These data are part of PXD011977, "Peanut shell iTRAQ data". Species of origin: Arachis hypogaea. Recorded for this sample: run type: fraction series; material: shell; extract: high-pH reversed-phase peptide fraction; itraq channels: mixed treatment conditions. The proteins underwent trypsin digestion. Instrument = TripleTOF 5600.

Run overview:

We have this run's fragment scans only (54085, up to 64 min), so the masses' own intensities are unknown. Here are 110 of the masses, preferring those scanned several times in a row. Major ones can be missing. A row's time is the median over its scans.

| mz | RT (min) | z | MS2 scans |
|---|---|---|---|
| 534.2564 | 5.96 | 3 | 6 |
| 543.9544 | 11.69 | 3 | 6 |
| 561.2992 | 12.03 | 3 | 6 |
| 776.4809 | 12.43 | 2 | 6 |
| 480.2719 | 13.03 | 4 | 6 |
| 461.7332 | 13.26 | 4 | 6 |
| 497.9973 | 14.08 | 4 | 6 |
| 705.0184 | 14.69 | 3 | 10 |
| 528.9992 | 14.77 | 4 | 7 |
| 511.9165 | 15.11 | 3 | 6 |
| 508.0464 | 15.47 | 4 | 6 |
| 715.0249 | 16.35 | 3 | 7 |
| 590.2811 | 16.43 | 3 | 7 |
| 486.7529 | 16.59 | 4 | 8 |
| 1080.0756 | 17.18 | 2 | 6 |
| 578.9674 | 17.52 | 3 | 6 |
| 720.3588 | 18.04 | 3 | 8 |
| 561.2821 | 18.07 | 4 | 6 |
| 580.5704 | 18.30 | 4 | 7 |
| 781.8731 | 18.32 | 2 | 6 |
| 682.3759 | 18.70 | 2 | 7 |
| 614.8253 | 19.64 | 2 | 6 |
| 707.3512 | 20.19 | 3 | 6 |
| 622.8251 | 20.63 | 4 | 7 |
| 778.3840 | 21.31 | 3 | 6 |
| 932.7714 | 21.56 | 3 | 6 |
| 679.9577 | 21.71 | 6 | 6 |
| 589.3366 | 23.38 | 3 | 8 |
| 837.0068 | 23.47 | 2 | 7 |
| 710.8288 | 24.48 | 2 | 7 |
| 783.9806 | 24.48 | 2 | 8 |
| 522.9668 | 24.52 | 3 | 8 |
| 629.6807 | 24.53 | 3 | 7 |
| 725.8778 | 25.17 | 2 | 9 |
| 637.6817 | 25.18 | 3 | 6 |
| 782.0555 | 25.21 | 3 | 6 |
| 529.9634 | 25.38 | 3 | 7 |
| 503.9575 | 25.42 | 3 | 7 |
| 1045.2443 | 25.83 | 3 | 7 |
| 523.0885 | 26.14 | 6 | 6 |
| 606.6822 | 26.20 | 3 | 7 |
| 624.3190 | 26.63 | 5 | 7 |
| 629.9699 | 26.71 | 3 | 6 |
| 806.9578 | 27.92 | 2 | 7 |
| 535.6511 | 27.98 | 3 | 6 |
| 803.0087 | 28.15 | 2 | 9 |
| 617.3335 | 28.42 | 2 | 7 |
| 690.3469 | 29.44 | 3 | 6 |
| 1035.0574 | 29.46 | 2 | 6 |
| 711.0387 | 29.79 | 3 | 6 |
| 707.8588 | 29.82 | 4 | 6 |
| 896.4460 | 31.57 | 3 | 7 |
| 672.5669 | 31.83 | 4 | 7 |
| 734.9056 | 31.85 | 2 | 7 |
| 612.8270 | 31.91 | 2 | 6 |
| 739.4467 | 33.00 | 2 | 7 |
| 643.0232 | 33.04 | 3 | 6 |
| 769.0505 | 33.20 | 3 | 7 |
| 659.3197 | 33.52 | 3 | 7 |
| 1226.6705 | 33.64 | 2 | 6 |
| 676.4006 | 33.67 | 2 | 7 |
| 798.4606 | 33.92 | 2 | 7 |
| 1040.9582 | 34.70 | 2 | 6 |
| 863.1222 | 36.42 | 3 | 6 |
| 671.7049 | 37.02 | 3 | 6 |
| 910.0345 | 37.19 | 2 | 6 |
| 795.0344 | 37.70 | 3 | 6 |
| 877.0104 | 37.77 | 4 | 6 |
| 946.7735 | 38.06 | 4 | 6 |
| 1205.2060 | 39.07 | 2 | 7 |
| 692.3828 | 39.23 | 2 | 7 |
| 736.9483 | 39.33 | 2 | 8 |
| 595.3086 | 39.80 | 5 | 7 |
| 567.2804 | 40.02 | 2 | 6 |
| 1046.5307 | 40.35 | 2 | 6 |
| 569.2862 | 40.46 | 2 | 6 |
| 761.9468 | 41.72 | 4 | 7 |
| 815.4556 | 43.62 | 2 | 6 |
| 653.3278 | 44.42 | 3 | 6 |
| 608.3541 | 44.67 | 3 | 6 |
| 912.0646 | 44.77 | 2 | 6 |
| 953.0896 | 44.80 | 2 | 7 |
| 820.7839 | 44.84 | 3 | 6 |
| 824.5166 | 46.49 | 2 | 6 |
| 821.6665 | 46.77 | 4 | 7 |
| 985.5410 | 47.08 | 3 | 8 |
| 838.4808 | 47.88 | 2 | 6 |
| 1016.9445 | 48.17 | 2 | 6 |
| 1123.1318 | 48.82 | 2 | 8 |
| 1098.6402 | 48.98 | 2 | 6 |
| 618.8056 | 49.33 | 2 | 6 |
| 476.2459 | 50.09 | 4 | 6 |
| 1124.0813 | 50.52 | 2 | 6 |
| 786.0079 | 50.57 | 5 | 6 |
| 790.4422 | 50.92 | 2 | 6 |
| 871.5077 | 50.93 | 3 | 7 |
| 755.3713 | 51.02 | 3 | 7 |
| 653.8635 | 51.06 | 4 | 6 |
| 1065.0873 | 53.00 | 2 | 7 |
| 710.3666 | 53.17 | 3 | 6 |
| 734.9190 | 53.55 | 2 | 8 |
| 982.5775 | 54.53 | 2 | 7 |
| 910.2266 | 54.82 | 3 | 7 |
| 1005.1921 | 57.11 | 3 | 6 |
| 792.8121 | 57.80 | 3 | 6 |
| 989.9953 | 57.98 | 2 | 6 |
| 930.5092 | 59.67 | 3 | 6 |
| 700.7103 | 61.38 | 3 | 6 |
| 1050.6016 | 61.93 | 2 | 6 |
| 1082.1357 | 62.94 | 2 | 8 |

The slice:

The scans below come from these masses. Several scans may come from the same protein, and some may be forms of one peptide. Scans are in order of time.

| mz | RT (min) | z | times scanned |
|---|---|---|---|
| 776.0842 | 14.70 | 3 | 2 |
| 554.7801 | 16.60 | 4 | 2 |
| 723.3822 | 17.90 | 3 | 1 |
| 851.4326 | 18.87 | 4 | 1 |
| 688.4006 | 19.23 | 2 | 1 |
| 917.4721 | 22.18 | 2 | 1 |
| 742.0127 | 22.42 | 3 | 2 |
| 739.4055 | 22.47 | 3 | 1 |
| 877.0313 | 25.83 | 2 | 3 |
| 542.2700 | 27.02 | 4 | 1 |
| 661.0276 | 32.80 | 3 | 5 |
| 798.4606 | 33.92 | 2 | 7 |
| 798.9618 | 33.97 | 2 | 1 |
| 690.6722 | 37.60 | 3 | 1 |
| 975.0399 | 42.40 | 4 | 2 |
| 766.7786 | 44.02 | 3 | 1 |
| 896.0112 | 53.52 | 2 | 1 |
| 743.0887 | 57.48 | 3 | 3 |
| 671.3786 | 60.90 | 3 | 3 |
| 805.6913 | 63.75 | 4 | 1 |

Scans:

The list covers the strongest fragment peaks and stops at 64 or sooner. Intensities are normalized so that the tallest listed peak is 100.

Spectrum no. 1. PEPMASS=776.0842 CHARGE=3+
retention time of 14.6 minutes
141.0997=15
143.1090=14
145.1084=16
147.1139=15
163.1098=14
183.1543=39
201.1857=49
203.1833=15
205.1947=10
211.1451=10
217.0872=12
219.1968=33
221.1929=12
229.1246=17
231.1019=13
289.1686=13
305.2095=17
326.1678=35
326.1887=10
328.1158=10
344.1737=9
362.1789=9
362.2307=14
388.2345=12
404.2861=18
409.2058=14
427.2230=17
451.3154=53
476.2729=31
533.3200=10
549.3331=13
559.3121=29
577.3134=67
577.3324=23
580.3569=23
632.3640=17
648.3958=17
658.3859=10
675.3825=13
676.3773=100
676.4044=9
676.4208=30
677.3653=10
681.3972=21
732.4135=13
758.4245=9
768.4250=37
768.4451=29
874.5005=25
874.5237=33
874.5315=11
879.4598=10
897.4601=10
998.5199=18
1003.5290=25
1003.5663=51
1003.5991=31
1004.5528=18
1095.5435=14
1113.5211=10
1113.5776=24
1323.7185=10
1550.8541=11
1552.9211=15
Shortlist:
1. (+304.21)-GNTVVVEPIDTESTEK(+304.21) - 0.99
Explained peaks: 305.2095 tag ion, 326.1678 internal VEP, 362.2307 b1, 451.3154 y1, 476.2729 b2, 549.3331 a3, 559.3121 b3-18, 577.3324 b3, 580.3569 y2, 648.3958 a4, 658.3859 b4-18, 676.4044 b4, 681.3972 y3, 758.4245 b5-17, 768.4451 y4, 874.5315 b6, 879.4598 y5-18, 897.4601 y5, 998.5199 y6, 1003.5663 b7, 1095.5435 y7-18, 1113.5776 y7, 1323.7185 y9

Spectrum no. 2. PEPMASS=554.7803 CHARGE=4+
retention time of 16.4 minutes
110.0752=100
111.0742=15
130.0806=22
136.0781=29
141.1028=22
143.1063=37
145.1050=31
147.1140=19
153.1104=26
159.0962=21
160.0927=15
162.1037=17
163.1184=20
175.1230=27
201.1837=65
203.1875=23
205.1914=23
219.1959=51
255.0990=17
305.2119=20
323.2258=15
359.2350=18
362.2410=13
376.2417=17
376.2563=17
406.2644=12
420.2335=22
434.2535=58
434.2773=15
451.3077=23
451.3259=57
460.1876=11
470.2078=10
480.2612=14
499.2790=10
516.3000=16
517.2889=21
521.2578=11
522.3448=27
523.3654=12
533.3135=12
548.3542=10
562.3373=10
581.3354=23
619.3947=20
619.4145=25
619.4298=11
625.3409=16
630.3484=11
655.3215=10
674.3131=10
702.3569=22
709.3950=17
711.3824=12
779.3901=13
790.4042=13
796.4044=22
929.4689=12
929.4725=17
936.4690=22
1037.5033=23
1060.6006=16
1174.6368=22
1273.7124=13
Shortlist: not identified

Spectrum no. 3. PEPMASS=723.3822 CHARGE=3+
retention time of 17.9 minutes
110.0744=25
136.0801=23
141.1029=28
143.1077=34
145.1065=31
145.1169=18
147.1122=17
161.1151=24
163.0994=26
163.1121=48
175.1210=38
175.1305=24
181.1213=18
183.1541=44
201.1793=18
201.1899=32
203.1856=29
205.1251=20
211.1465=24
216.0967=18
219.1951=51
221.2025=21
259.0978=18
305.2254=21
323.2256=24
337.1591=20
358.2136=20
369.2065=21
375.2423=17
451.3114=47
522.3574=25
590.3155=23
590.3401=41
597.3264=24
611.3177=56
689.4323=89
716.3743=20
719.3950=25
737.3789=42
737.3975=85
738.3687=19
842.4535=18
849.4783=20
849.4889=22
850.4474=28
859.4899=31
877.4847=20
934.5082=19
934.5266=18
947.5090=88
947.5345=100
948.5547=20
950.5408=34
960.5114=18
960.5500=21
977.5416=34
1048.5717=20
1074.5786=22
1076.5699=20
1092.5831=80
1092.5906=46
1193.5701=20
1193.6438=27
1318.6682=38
Shortlist:
1. (+304.21)-RLDSTTNEPLFTNVTR - 0.99
Explained peaks: 175.1210 y1, 358.2136 y3-17, 369.2065 y6^2, 375.2423 y3, 590.3155 y5, 611.3177 b8^2, 689.4323 b3, 719.3950 y6-18, 737.3975 y6, 859.4899 b5-18, 947.5345 y8, 960.5500 b6-18, 1074.5786 b7-18, 1076.5699 y9, 1092.5906 b7, 1318.6682 b9

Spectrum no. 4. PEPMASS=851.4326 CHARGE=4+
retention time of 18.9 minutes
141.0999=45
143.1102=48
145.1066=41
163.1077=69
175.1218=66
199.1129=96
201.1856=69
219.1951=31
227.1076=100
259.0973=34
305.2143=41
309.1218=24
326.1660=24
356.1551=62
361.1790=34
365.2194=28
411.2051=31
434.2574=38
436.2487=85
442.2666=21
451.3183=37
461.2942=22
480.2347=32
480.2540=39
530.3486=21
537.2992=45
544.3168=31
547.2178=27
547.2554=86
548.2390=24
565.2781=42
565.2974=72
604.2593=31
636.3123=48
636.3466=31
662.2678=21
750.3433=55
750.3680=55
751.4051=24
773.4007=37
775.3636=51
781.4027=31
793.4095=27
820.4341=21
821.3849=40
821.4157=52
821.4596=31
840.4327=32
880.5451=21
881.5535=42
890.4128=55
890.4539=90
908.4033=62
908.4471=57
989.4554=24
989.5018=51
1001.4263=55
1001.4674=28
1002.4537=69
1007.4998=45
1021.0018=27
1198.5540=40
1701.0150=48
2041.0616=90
Shortlist:
1. (+304.21)-MEANASVPEEPGPIDQK(+304.21)PEIDGEADR - 0.99
Explained peaks: 175.1218 y1, 305.2143 tag ion, 361.1790 y3, 365.2194 internal PGPI, 436.2487 b1, 537.2992 a2, 547.2554 y5, 565.2974 b2, 662.2678 y6, 750.3680 b4, 775.3636 y7, 781.4027 y11^2, 821.4157 b5, 908.4471 b6, 989.5018 b7-18, 1001.4674 y9, 1007.4998 b7, 2041.0616 y16

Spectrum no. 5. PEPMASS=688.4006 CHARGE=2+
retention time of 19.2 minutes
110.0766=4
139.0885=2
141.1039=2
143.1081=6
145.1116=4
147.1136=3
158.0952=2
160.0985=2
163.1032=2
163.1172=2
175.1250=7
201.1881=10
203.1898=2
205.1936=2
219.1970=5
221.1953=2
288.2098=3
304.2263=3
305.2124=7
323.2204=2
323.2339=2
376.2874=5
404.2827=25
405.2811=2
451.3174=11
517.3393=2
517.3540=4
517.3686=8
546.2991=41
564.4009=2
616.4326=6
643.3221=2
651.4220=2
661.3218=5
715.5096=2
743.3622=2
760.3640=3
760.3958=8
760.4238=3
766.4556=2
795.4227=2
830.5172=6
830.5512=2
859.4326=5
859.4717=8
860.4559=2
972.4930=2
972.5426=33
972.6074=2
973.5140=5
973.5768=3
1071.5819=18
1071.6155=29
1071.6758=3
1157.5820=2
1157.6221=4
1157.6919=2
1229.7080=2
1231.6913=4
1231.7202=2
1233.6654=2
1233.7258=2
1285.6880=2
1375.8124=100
Shortlist:
1. (+304.21)-VLVVDGGGSLR - 0.99
Explained peaks: 158.0952 y1-17, 305.2124 tag ion, 376.2874 a1, 404.2827 b1, 517.3686 b2, 546.2991 y6, 616.4326 b3, 643.3221 y7-18, 661.3218 y7, 715.5096 b4, 743.3622 y8-17, 760.3958 y8, 830.5172 b5, 859.4717 y9, 972.5426 y10, 1375.8124 prec

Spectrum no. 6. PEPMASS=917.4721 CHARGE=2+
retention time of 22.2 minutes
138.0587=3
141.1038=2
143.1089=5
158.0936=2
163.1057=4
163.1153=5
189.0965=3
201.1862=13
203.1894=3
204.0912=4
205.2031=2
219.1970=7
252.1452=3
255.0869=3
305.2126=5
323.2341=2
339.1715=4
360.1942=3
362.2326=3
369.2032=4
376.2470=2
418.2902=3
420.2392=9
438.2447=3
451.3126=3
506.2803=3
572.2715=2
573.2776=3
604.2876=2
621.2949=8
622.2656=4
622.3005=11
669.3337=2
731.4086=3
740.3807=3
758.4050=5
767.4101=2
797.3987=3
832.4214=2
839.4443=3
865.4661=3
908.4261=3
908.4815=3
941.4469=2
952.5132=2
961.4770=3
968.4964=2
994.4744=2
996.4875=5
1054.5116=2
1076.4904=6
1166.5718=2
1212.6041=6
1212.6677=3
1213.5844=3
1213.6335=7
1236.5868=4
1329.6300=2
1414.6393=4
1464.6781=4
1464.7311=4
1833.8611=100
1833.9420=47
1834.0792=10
Shortlist:
1. (+304.21)-DSDPLEDFC(+57.02)K(+304.21) - 0.90
Explained peaks: 420.2392 b1, 451.3126 y1, 604.2876 b3-18, 622.3005 b3, 758.4050 y3, 832.4214 b5, 908.4261 prec-18^2, 961.4770 b6, 1076.4904 b7, 1212.6041 y7, 1414.6393 y9

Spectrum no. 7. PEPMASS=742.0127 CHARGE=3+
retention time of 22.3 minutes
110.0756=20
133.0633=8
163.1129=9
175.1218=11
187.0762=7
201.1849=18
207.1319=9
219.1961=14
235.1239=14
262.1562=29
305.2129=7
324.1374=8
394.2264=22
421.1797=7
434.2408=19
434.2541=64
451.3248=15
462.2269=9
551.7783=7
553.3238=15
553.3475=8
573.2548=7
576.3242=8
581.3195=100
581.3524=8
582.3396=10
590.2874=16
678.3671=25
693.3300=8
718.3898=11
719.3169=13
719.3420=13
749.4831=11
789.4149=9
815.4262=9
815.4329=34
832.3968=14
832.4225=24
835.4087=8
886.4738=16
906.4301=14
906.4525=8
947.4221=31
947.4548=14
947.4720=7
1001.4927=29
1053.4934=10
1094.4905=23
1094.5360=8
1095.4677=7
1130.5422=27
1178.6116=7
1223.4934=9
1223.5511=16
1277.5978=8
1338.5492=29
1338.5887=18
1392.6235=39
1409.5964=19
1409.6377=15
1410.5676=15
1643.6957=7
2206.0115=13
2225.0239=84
Shortlist:
1. (+304.21)-EFPHADEFDLEQAESR - 0.99
Explained peaks: 175.1218 y1, 262.1562 y2, 305.2129 tag ion, 421.1797 internal PHAD, 434.2541 b1, 462.2269 y4, 553.3238 a2, 573.2548 y5-17, 581.3195 b2, 590.2874 y5, 678.3671 b3, 719.3420 y6, 815.4329 b4, 832.4225 y7, 886.4738 b5, 947.4548 y8, 1001.4927 b6, 1094.4905 y9, 1130.5422 b7, 1223.5511 y10, 1277.5978 b8, 1338.5887 y11, 1392.6235 b9, 1409.6377 y12

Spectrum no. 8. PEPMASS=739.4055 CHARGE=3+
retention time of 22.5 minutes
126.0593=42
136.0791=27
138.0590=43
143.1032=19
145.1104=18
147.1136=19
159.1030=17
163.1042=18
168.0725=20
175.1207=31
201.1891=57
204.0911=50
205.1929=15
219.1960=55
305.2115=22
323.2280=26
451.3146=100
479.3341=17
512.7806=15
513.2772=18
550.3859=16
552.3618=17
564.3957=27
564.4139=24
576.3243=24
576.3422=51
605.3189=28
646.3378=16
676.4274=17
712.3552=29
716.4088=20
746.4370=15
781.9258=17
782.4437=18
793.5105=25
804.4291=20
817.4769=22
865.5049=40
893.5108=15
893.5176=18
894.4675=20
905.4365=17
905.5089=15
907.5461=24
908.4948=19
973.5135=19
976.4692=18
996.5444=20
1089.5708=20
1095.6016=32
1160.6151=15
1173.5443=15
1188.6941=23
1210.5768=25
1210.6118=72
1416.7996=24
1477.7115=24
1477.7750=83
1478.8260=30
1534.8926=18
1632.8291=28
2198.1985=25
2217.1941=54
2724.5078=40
Shortlist:
1. (+304.21)-RDGLFMADVNTQLK(+304.21) - 0.99
Explained peaks: 305.2115 tag ion, 451.3146 y1, 512.7806 b6^2, 513.2772 b6^2 iso1, 564.3957 y2, 576.3422 b2, 646.3378 b9-18^2, 712.3552 b10^2, 746.4370 b4, 793.5105 y4, 893.5176 b5, 907.5461 y5, 1095.6016 b7, 1210.6118 b8

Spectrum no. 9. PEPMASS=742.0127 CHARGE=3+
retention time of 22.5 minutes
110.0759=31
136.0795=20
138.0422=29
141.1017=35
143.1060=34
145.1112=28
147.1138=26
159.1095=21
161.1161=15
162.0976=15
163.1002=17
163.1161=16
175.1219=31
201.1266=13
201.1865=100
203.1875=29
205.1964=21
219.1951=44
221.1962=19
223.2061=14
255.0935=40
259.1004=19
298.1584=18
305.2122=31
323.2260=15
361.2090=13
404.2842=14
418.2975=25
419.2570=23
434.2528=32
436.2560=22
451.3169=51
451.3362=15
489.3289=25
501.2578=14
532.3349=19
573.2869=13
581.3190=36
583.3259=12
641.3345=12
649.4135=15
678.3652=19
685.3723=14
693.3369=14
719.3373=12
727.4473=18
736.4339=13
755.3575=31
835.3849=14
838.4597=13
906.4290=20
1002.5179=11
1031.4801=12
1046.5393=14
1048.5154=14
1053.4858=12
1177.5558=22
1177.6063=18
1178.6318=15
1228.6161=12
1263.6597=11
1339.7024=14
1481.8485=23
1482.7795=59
Same precursor as scan 7 and at about the same time. The peaks in common include scan 7's b1, b2, b3, y1 and y6.
Shortlist:
1. (+304.21)-EFPHADEFDLEQAESR - 0.90
Explained peaks: 175.1219 y1, 305.2122 tag ion, 434.2528 b1, 501.2578 b6^2, 581.3190 b2, 678.3652 b3, 719.3373 y6

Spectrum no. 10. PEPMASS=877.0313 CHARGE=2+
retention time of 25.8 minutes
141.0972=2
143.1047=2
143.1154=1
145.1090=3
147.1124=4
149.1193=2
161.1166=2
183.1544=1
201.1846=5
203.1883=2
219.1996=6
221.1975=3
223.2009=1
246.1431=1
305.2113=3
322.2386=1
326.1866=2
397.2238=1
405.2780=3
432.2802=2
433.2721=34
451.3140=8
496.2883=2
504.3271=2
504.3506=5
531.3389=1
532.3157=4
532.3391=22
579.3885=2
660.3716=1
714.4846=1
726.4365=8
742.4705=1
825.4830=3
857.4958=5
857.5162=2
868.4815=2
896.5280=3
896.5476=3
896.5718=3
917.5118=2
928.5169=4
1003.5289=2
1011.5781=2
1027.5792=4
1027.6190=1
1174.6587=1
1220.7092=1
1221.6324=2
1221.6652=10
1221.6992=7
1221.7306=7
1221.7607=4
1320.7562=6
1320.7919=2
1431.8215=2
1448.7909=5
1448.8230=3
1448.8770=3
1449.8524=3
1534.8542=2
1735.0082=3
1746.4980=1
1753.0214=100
Shortlist:
1. (+304.21)-QVPIDAVFQK(+304.21) - 0.99
Explained peaks: 305.2113 tag ion, 405.2780 a1, 433.2721 b1, 451.3140 y1, 504.3506 a2, 532.3391 b2, 726.4365 y3, 742.4705 b4, 857.4958 b5, 896.5476 y5, 928.5169 b6, 1011.5781 y6, 1027.6190 b7, 1174.6587 b8, 1221.6992 y8, 1320.7919 y9

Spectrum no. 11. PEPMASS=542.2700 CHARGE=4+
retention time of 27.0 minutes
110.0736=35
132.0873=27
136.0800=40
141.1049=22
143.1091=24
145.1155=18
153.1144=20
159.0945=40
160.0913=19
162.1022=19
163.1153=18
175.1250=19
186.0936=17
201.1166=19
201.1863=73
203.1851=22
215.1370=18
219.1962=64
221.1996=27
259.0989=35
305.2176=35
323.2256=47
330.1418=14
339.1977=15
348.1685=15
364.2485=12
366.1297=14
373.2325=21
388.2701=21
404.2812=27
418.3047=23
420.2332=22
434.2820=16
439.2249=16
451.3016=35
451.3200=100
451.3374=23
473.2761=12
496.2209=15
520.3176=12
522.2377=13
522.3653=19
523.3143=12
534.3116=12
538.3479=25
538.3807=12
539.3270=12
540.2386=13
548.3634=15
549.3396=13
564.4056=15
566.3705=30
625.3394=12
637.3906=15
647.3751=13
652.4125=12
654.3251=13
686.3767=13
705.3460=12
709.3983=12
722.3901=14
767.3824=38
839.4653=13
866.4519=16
Shortlist: none found

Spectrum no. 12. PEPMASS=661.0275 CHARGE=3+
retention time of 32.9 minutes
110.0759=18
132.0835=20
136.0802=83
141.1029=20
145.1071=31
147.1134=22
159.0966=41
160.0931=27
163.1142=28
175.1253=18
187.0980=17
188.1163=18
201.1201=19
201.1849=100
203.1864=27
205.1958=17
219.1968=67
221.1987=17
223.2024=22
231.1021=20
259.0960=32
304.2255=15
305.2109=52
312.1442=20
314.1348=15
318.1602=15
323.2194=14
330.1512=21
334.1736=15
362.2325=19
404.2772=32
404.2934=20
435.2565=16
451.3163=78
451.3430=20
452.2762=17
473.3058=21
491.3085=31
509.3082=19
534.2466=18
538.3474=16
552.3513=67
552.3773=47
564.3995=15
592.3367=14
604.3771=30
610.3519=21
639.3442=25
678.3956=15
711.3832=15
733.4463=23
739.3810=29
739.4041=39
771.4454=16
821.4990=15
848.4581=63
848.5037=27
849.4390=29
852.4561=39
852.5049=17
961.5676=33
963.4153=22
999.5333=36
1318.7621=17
Shortlist:
1. (+304.21)-FGTEIFTETVTK(+304.21) - 0.90
Explained peaks: 305.2109 tag ion, 451.3163 y1, 452.2762 b1, 509.3082 b2, 592.3367 b3-18, 610.3519 b3, 739.4041 b4, 999.5333 b6

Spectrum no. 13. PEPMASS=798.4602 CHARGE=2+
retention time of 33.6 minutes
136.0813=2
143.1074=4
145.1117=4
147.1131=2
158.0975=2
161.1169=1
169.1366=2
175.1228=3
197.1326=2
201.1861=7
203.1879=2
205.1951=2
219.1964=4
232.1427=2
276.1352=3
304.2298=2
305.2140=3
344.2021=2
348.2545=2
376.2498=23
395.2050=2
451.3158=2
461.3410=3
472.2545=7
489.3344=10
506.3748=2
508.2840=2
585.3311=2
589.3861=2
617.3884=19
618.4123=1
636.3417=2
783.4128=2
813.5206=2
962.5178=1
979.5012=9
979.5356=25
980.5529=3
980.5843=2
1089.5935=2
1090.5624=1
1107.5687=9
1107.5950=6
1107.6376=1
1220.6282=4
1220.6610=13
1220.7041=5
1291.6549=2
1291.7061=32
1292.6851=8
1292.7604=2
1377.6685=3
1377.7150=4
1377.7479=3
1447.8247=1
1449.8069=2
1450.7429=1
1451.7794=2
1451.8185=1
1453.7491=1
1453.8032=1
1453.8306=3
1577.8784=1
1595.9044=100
Shortlist:
1. (+304.21)-ALQPVFQIYGR - 0.99
Explained peaks: 232.1427 y2, 305.2140 tag ion, 348.2545 a1, 376.2498 b1, 395.2050 y3, 461.3410 a2, 472.2545 internal QPVF, 489.3344 b2, 508.2840 y4, 589.3861 a3, 617.3884 b3, 636.3417 y5, 783.4128 y6, 813.5206 b5, 962.5178 y8-17, 979.5356 y8, 1090.5624 y9-17, 1107.5950 y9, 1220.6610 y10

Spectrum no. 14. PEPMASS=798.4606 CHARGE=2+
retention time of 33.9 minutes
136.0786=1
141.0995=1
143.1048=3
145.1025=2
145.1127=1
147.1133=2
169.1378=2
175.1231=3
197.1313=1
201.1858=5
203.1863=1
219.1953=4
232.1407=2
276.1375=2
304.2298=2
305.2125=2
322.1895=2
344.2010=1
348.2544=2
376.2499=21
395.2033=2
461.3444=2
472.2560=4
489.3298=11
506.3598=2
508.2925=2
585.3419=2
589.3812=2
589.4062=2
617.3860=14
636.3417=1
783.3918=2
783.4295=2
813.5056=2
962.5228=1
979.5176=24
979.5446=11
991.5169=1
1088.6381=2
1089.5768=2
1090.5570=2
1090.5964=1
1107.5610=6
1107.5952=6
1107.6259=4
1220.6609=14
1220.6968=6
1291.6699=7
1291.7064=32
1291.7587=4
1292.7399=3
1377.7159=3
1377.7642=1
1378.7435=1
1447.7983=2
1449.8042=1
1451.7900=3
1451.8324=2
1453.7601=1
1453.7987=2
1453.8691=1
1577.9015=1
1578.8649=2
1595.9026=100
Same precursor as scan 13 and at about the same time. The peaks in common include scan 13's y2, y3, y4, y5, y6, y8, y9 and y10.
Shortlist:
1. (+304.21)-ALQPVFQIYGR - 0.99
Explained peaks: 136.0786 Imm-Y, 232.1407 y2, 305.2125 tag ion, 348.2544 a1, 376.2499 b1, 395.2033 y3, 461.3444 a2, 472.2560 internal QPVF, 489.3298 b2, 508.2925 y4, 585.3419 internal PVFQI, 589.4062 a3, 617.3860 b3, 636.3417 y5, 783.4295 y6, 813.5056 b5, 962.5228 y8-17, 979.5446 y8, 1088.6381 b7, 1090.5570 y9-17, 1107.5952 y9, 1220.6609 y10

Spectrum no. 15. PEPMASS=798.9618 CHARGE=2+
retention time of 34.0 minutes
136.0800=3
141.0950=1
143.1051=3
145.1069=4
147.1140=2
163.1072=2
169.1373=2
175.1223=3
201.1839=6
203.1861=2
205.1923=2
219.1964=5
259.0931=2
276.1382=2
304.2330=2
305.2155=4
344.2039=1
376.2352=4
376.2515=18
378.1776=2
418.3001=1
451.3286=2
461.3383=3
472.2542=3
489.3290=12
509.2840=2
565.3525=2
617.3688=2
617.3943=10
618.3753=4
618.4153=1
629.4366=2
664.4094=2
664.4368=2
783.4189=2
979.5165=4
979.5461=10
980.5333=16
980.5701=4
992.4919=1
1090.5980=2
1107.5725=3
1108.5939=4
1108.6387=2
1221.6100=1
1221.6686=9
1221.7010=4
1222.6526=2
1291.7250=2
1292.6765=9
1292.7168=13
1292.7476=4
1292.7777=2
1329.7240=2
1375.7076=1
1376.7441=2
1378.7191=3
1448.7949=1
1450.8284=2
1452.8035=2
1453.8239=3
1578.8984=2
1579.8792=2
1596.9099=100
Shortlist: unknown

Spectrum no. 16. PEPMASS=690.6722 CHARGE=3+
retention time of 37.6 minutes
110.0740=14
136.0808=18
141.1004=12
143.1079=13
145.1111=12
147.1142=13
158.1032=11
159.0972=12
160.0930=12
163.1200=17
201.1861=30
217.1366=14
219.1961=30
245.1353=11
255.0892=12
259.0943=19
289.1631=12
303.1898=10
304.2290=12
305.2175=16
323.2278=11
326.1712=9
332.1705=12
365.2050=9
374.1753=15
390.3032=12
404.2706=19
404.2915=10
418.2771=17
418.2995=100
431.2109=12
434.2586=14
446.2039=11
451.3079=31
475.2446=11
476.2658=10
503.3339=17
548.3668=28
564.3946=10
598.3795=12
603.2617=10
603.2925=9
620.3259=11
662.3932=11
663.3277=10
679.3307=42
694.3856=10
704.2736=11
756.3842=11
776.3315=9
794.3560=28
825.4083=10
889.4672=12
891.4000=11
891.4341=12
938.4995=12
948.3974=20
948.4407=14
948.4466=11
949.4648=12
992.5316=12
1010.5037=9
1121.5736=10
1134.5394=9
Shortlist:
1. (+304.21)-LPFEGSGEGPN(+0.98)GFWNR as its M+1 isotope - 0.60
2. other - 0.40
Explained peaks: 289.1631 y2, 390.3032 a1, 418.2995 b1, 446.2039 y7^2, 475.2446 y3, 679.3307 y5, 794.3560 y6, 891.4000 y7, 948.4407 y8, 992.5316 b7, 1121.5736 b8

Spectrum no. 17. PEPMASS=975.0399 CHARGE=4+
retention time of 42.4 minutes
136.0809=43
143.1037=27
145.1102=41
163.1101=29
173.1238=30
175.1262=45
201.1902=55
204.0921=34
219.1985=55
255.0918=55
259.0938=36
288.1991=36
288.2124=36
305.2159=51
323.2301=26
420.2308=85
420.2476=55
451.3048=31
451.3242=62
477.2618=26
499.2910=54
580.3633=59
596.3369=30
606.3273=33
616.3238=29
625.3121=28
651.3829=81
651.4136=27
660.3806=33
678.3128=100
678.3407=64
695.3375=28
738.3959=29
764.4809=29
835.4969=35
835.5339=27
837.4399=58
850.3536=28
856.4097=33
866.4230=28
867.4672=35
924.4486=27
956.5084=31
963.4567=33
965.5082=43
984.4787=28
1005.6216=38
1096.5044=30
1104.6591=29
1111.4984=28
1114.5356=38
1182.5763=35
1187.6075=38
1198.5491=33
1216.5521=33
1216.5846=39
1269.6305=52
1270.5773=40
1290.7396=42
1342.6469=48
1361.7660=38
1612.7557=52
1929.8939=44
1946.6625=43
Shortlist: none found

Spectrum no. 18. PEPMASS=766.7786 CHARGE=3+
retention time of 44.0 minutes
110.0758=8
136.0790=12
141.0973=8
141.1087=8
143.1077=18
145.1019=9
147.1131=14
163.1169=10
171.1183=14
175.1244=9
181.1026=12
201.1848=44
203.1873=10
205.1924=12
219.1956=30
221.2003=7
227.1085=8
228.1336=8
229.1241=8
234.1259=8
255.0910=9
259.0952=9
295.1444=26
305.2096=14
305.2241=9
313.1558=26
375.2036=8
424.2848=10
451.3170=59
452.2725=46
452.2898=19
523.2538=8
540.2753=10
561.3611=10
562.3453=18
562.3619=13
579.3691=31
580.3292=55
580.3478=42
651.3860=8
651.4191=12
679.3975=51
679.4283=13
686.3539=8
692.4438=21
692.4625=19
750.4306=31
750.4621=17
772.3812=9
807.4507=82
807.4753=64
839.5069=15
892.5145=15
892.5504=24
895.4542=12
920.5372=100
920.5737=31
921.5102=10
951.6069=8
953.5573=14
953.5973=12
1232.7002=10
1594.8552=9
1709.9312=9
Shortlist:
1. (+304.21)-FQVAGLPTNINFLQK(+304.21) - 0.99
Explained peaks: 228.1336 internal VAG, 305.2096 tag ion, 424.2848 a1, 451.3170 y1, 452.2725 b1, 561.3611 y2-18, 562.3453 y2-17, 579.3691 y2, 580.3478 b2, 651.4191 a3, 679.3975 b3, 692.4625 y3, 750.4306 b4, 807.4753 b5, 839.5069 y4, 920.5372 b6, 953.5573 y5, 1232.7002 b9

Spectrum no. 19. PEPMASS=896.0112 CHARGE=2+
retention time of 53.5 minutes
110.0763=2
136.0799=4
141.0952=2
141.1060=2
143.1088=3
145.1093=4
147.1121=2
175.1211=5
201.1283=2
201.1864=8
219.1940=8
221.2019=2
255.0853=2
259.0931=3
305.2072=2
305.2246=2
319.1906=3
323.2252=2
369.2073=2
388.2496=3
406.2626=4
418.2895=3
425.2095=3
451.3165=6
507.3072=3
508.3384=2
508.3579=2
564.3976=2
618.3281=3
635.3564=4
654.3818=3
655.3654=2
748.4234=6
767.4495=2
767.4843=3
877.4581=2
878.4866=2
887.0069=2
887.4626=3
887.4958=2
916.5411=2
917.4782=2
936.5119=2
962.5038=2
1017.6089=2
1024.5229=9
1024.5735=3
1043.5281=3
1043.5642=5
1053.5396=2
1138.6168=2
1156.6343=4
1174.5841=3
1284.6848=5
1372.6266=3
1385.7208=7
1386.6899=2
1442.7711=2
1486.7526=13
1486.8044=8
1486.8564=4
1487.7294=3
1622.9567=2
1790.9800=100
Shortlist:
1. (+304.21)-TTFLFELPLYSR - 0.99
Explained peaks: 175.1211 y1, 305.2072 tag ion, 406.2626 b1, 425.2095 y3, 507.3072 b2, 618.3281 y5-17, 635.3564 y5, 654.3818 b3, 748.4234 y6, 767.4495 b4, 877.4581 y7, 887.0069 prec-18^2, 887.4958 prec-17^2, 1024.5229 y8, 1043.5642 b6, 1138.6168 b7-18, 1156.6343 b7, 1284.6848 y10, 1385.7208 y11, 1790.9800 prec

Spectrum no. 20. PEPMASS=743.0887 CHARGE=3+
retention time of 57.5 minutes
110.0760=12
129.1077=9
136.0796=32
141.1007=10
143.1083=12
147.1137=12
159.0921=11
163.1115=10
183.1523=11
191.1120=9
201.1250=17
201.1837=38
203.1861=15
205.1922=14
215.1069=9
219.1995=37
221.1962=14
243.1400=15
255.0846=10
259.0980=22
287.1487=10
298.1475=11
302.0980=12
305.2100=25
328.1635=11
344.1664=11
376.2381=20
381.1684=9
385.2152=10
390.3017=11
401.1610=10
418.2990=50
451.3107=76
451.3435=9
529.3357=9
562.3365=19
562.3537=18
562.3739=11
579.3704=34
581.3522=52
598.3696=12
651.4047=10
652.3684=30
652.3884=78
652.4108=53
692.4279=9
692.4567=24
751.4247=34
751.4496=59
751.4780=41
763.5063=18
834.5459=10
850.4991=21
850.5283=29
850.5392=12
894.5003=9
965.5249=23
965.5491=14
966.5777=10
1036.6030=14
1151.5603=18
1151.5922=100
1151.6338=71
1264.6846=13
Shortlist:
1. (+304.21)-LYAVVDADIEAALQK(+304.21) - 0.99
Explained peaks: 302.0980 internal DAD, 305.2100 tag ion, 390.3017 a1, 418.2990 b1, 451.3107 y1, 562.3537 y2-17, 579.3704 y2, 581.3522 b2, 652.3884 b3, 692.4567 y3, 751.4780 b4, 763.5063 y4, 834.5459 y5, 850.5392 b5, 965.5491 b6, 1036.6030 b7, 1151.6338 b8, 1264.6846 b9

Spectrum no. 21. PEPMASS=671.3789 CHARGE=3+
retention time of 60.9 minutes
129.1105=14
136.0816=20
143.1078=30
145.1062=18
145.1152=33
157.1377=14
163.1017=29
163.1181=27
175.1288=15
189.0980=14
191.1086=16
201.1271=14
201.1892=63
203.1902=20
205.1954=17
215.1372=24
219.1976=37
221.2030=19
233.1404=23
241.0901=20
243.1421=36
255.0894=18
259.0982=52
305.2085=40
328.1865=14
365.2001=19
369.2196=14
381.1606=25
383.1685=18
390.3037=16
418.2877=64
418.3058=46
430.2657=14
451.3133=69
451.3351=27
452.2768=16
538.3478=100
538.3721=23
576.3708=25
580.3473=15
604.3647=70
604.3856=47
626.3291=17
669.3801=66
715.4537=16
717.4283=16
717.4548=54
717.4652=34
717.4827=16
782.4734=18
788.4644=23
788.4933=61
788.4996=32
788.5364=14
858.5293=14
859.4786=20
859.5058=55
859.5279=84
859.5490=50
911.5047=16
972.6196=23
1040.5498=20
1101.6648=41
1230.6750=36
Shortlist:
1. (+304.21)-IWLAAIEELMSK(+304.21) - 0.99
Explained peaks: 390.3037 a1, 451.3133 y1, 538.3478 y2, 576.3708 a2, 604.3856 b2, 669.3801 y3, 717.4652 b3, 782.4734 y4, 788.4996 b4, 859.5279 b5, 911.5047 y5, 972.6196 b6, 1040.5498 y6, 1101.6648 b7

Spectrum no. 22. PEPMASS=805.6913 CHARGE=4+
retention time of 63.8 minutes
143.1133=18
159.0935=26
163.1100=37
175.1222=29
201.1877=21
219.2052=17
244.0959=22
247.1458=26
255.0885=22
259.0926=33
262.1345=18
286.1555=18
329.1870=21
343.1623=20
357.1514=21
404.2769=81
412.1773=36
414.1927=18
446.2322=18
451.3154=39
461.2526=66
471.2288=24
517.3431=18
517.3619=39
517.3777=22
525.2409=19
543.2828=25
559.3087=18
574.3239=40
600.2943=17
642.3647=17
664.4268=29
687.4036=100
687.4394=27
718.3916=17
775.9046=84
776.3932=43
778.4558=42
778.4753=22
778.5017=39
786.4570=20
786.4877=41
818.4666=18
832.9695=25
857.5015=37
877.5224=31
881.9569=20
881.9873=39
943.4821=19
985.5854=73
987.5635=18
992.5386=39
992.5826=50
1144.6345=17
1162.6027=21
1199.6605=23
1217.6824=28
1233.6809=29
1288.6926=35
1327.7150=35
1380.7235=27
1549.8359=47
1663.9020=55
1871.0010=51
Shortlist:
1. (+304.21)-VLFNVDSTAEATNIIQDVQAVLISAQR - 0.99
Explained peaks: 175.1222 y1, 286.1555 y2-17, 404.2769 b1, 414.1927 internal DVQA, 461.2526 y4, 517.3619 b2, 574.3239 y5, 664.4268 b3, 687.4036 y6, 778.4753 b4, 786.4877 y7, 857.5015 y8, 877.5224 b5, 985.5854 y9, 992.5826 b6, 1199.6605 y11, 1233.6809 b9-18, 1327.7150 y12, 1380.7235 b10

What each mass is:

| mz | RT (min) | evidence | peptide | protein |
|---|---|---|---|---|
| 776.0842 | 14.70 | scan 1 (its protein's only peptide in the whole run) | (+304.21)-GNTVVVEPIDTESTEK(+304.21) | SAP domain-containing protein (A0A445B8P8) (rests on one peptide) |
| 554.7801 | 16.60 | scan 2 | unassigned | - |
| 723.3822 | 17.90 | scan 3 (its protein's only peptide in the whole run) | (+304.21)-RLDSTTNEPLFTNVTR | poly(A)-specific ribonuclease (A0A445CX71) (rests on one peptide) |
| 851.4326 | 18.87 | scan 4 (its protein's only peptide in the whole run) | (+304.21)-MEANASVPEEPGPIDQK(+304.21)PEIDGEADR | Beta-galactosidase (A0A444YGA2) (rests on one peptide) |
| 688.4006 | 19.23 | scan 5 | (+304.21)-VLVVDGGGSLR | 4-hydroxy-4-methyl-2-oxoglutarate aldolase (A0A444ZR08) |
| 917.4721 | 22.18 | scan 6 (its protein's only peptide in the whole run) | (+304.21)-DSDPLEDFC(+57.02)K(+304.21) | CP12 domain-containing protein (A0A445CMN8) (rests on one peptide) |
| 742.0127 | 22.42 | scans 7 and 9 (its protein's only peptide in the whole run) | (+304.21)-EFPHADEFDLEQAESR | DnaJ homolog subfamily C member (A0A444ZC28) (rests on one peptide) |
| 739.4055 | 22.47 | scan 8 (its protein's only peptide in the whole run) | (+304.21)-RDGLFMADVNTQLK(+304.21) | Mitochondrial outer membrane protein porin (A0A445B3G3) (rests on one peptide) |
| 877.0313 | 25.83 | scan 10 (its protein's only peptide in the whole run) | (+304.21)-QVPIDAVFQK(+304.21) | 60S ribosomal protein (A0A444XTM3) (rests on one peptide) |
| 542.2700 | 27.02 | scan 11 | unassigned | - |
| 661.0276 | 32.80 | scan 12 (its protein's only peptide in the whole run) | (+304.21)-FGTEIFTETVTK(+304.21) | Thioredoxin reductase (A0A444WV29) (rests on one peptide) |
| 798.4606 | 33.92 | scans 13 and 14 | (+304.21)-ALQPVFQIYGR | 4-hydroxy-4-methyl-2-oxoglutarate aldolase (A0A444ZR08) |
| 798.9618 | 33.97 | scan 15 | unassigned | - |
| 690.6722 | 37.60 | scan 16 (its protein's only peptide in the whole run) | (+304.21)-LPFEGSGEGPN(+0.98)GFWNR as its M+1 isotope (uncertain) | Thioredoxin reductase (A0A444WV29), if the peptide is right (rests on one peptide) |
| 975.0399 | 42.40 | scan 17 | unassigned | - |
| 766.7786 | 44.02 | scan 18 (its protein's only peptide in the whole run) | (+304.21)-FQVAGLPTNINFLQK(+304.21) | Methylcrotonoyl-CoA carboxylase subunit alpha (A0A445EFE9) (rests on one peptide) |
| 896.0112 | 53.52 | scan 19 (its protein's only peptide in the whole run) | (+304.21)-TTFLFELPLYSR | Uncharacterized protein (A0A445DNC9) (rests on one peptide) |
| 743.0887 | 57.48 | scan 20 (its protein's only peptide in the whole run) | (+304.21)-LYAVVDADIEAALQK(+304.21) | t-SNARE coiled-coil homology domain-containing protein (A0A445CIZ1) (rests on one peptide) |
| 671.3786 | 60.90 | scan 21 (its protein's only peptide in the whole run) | (+304.21)-IWLAAIEELMSK(+304.21) | Pectin acetylesterase (A0A445CMZ4) (rests on one peptide) |
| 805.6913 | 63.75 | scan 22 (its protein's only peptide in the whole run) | (+304.21)-VLFNVDSTAEATNIIQDVQAVLISAQR | a variant or close relative of Protein TPLATE (A0A444YSY4) (rests on one peptide) |

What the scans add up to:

- Scans 5, 13 and 14: 2 peptides of 4-hydroxy-4-methyl-2-oxoglutarate aldolase (Ahy_B04g073672, A0A444ZR08). These scans cover residues 24-34 and 66-76 of its 166 residues.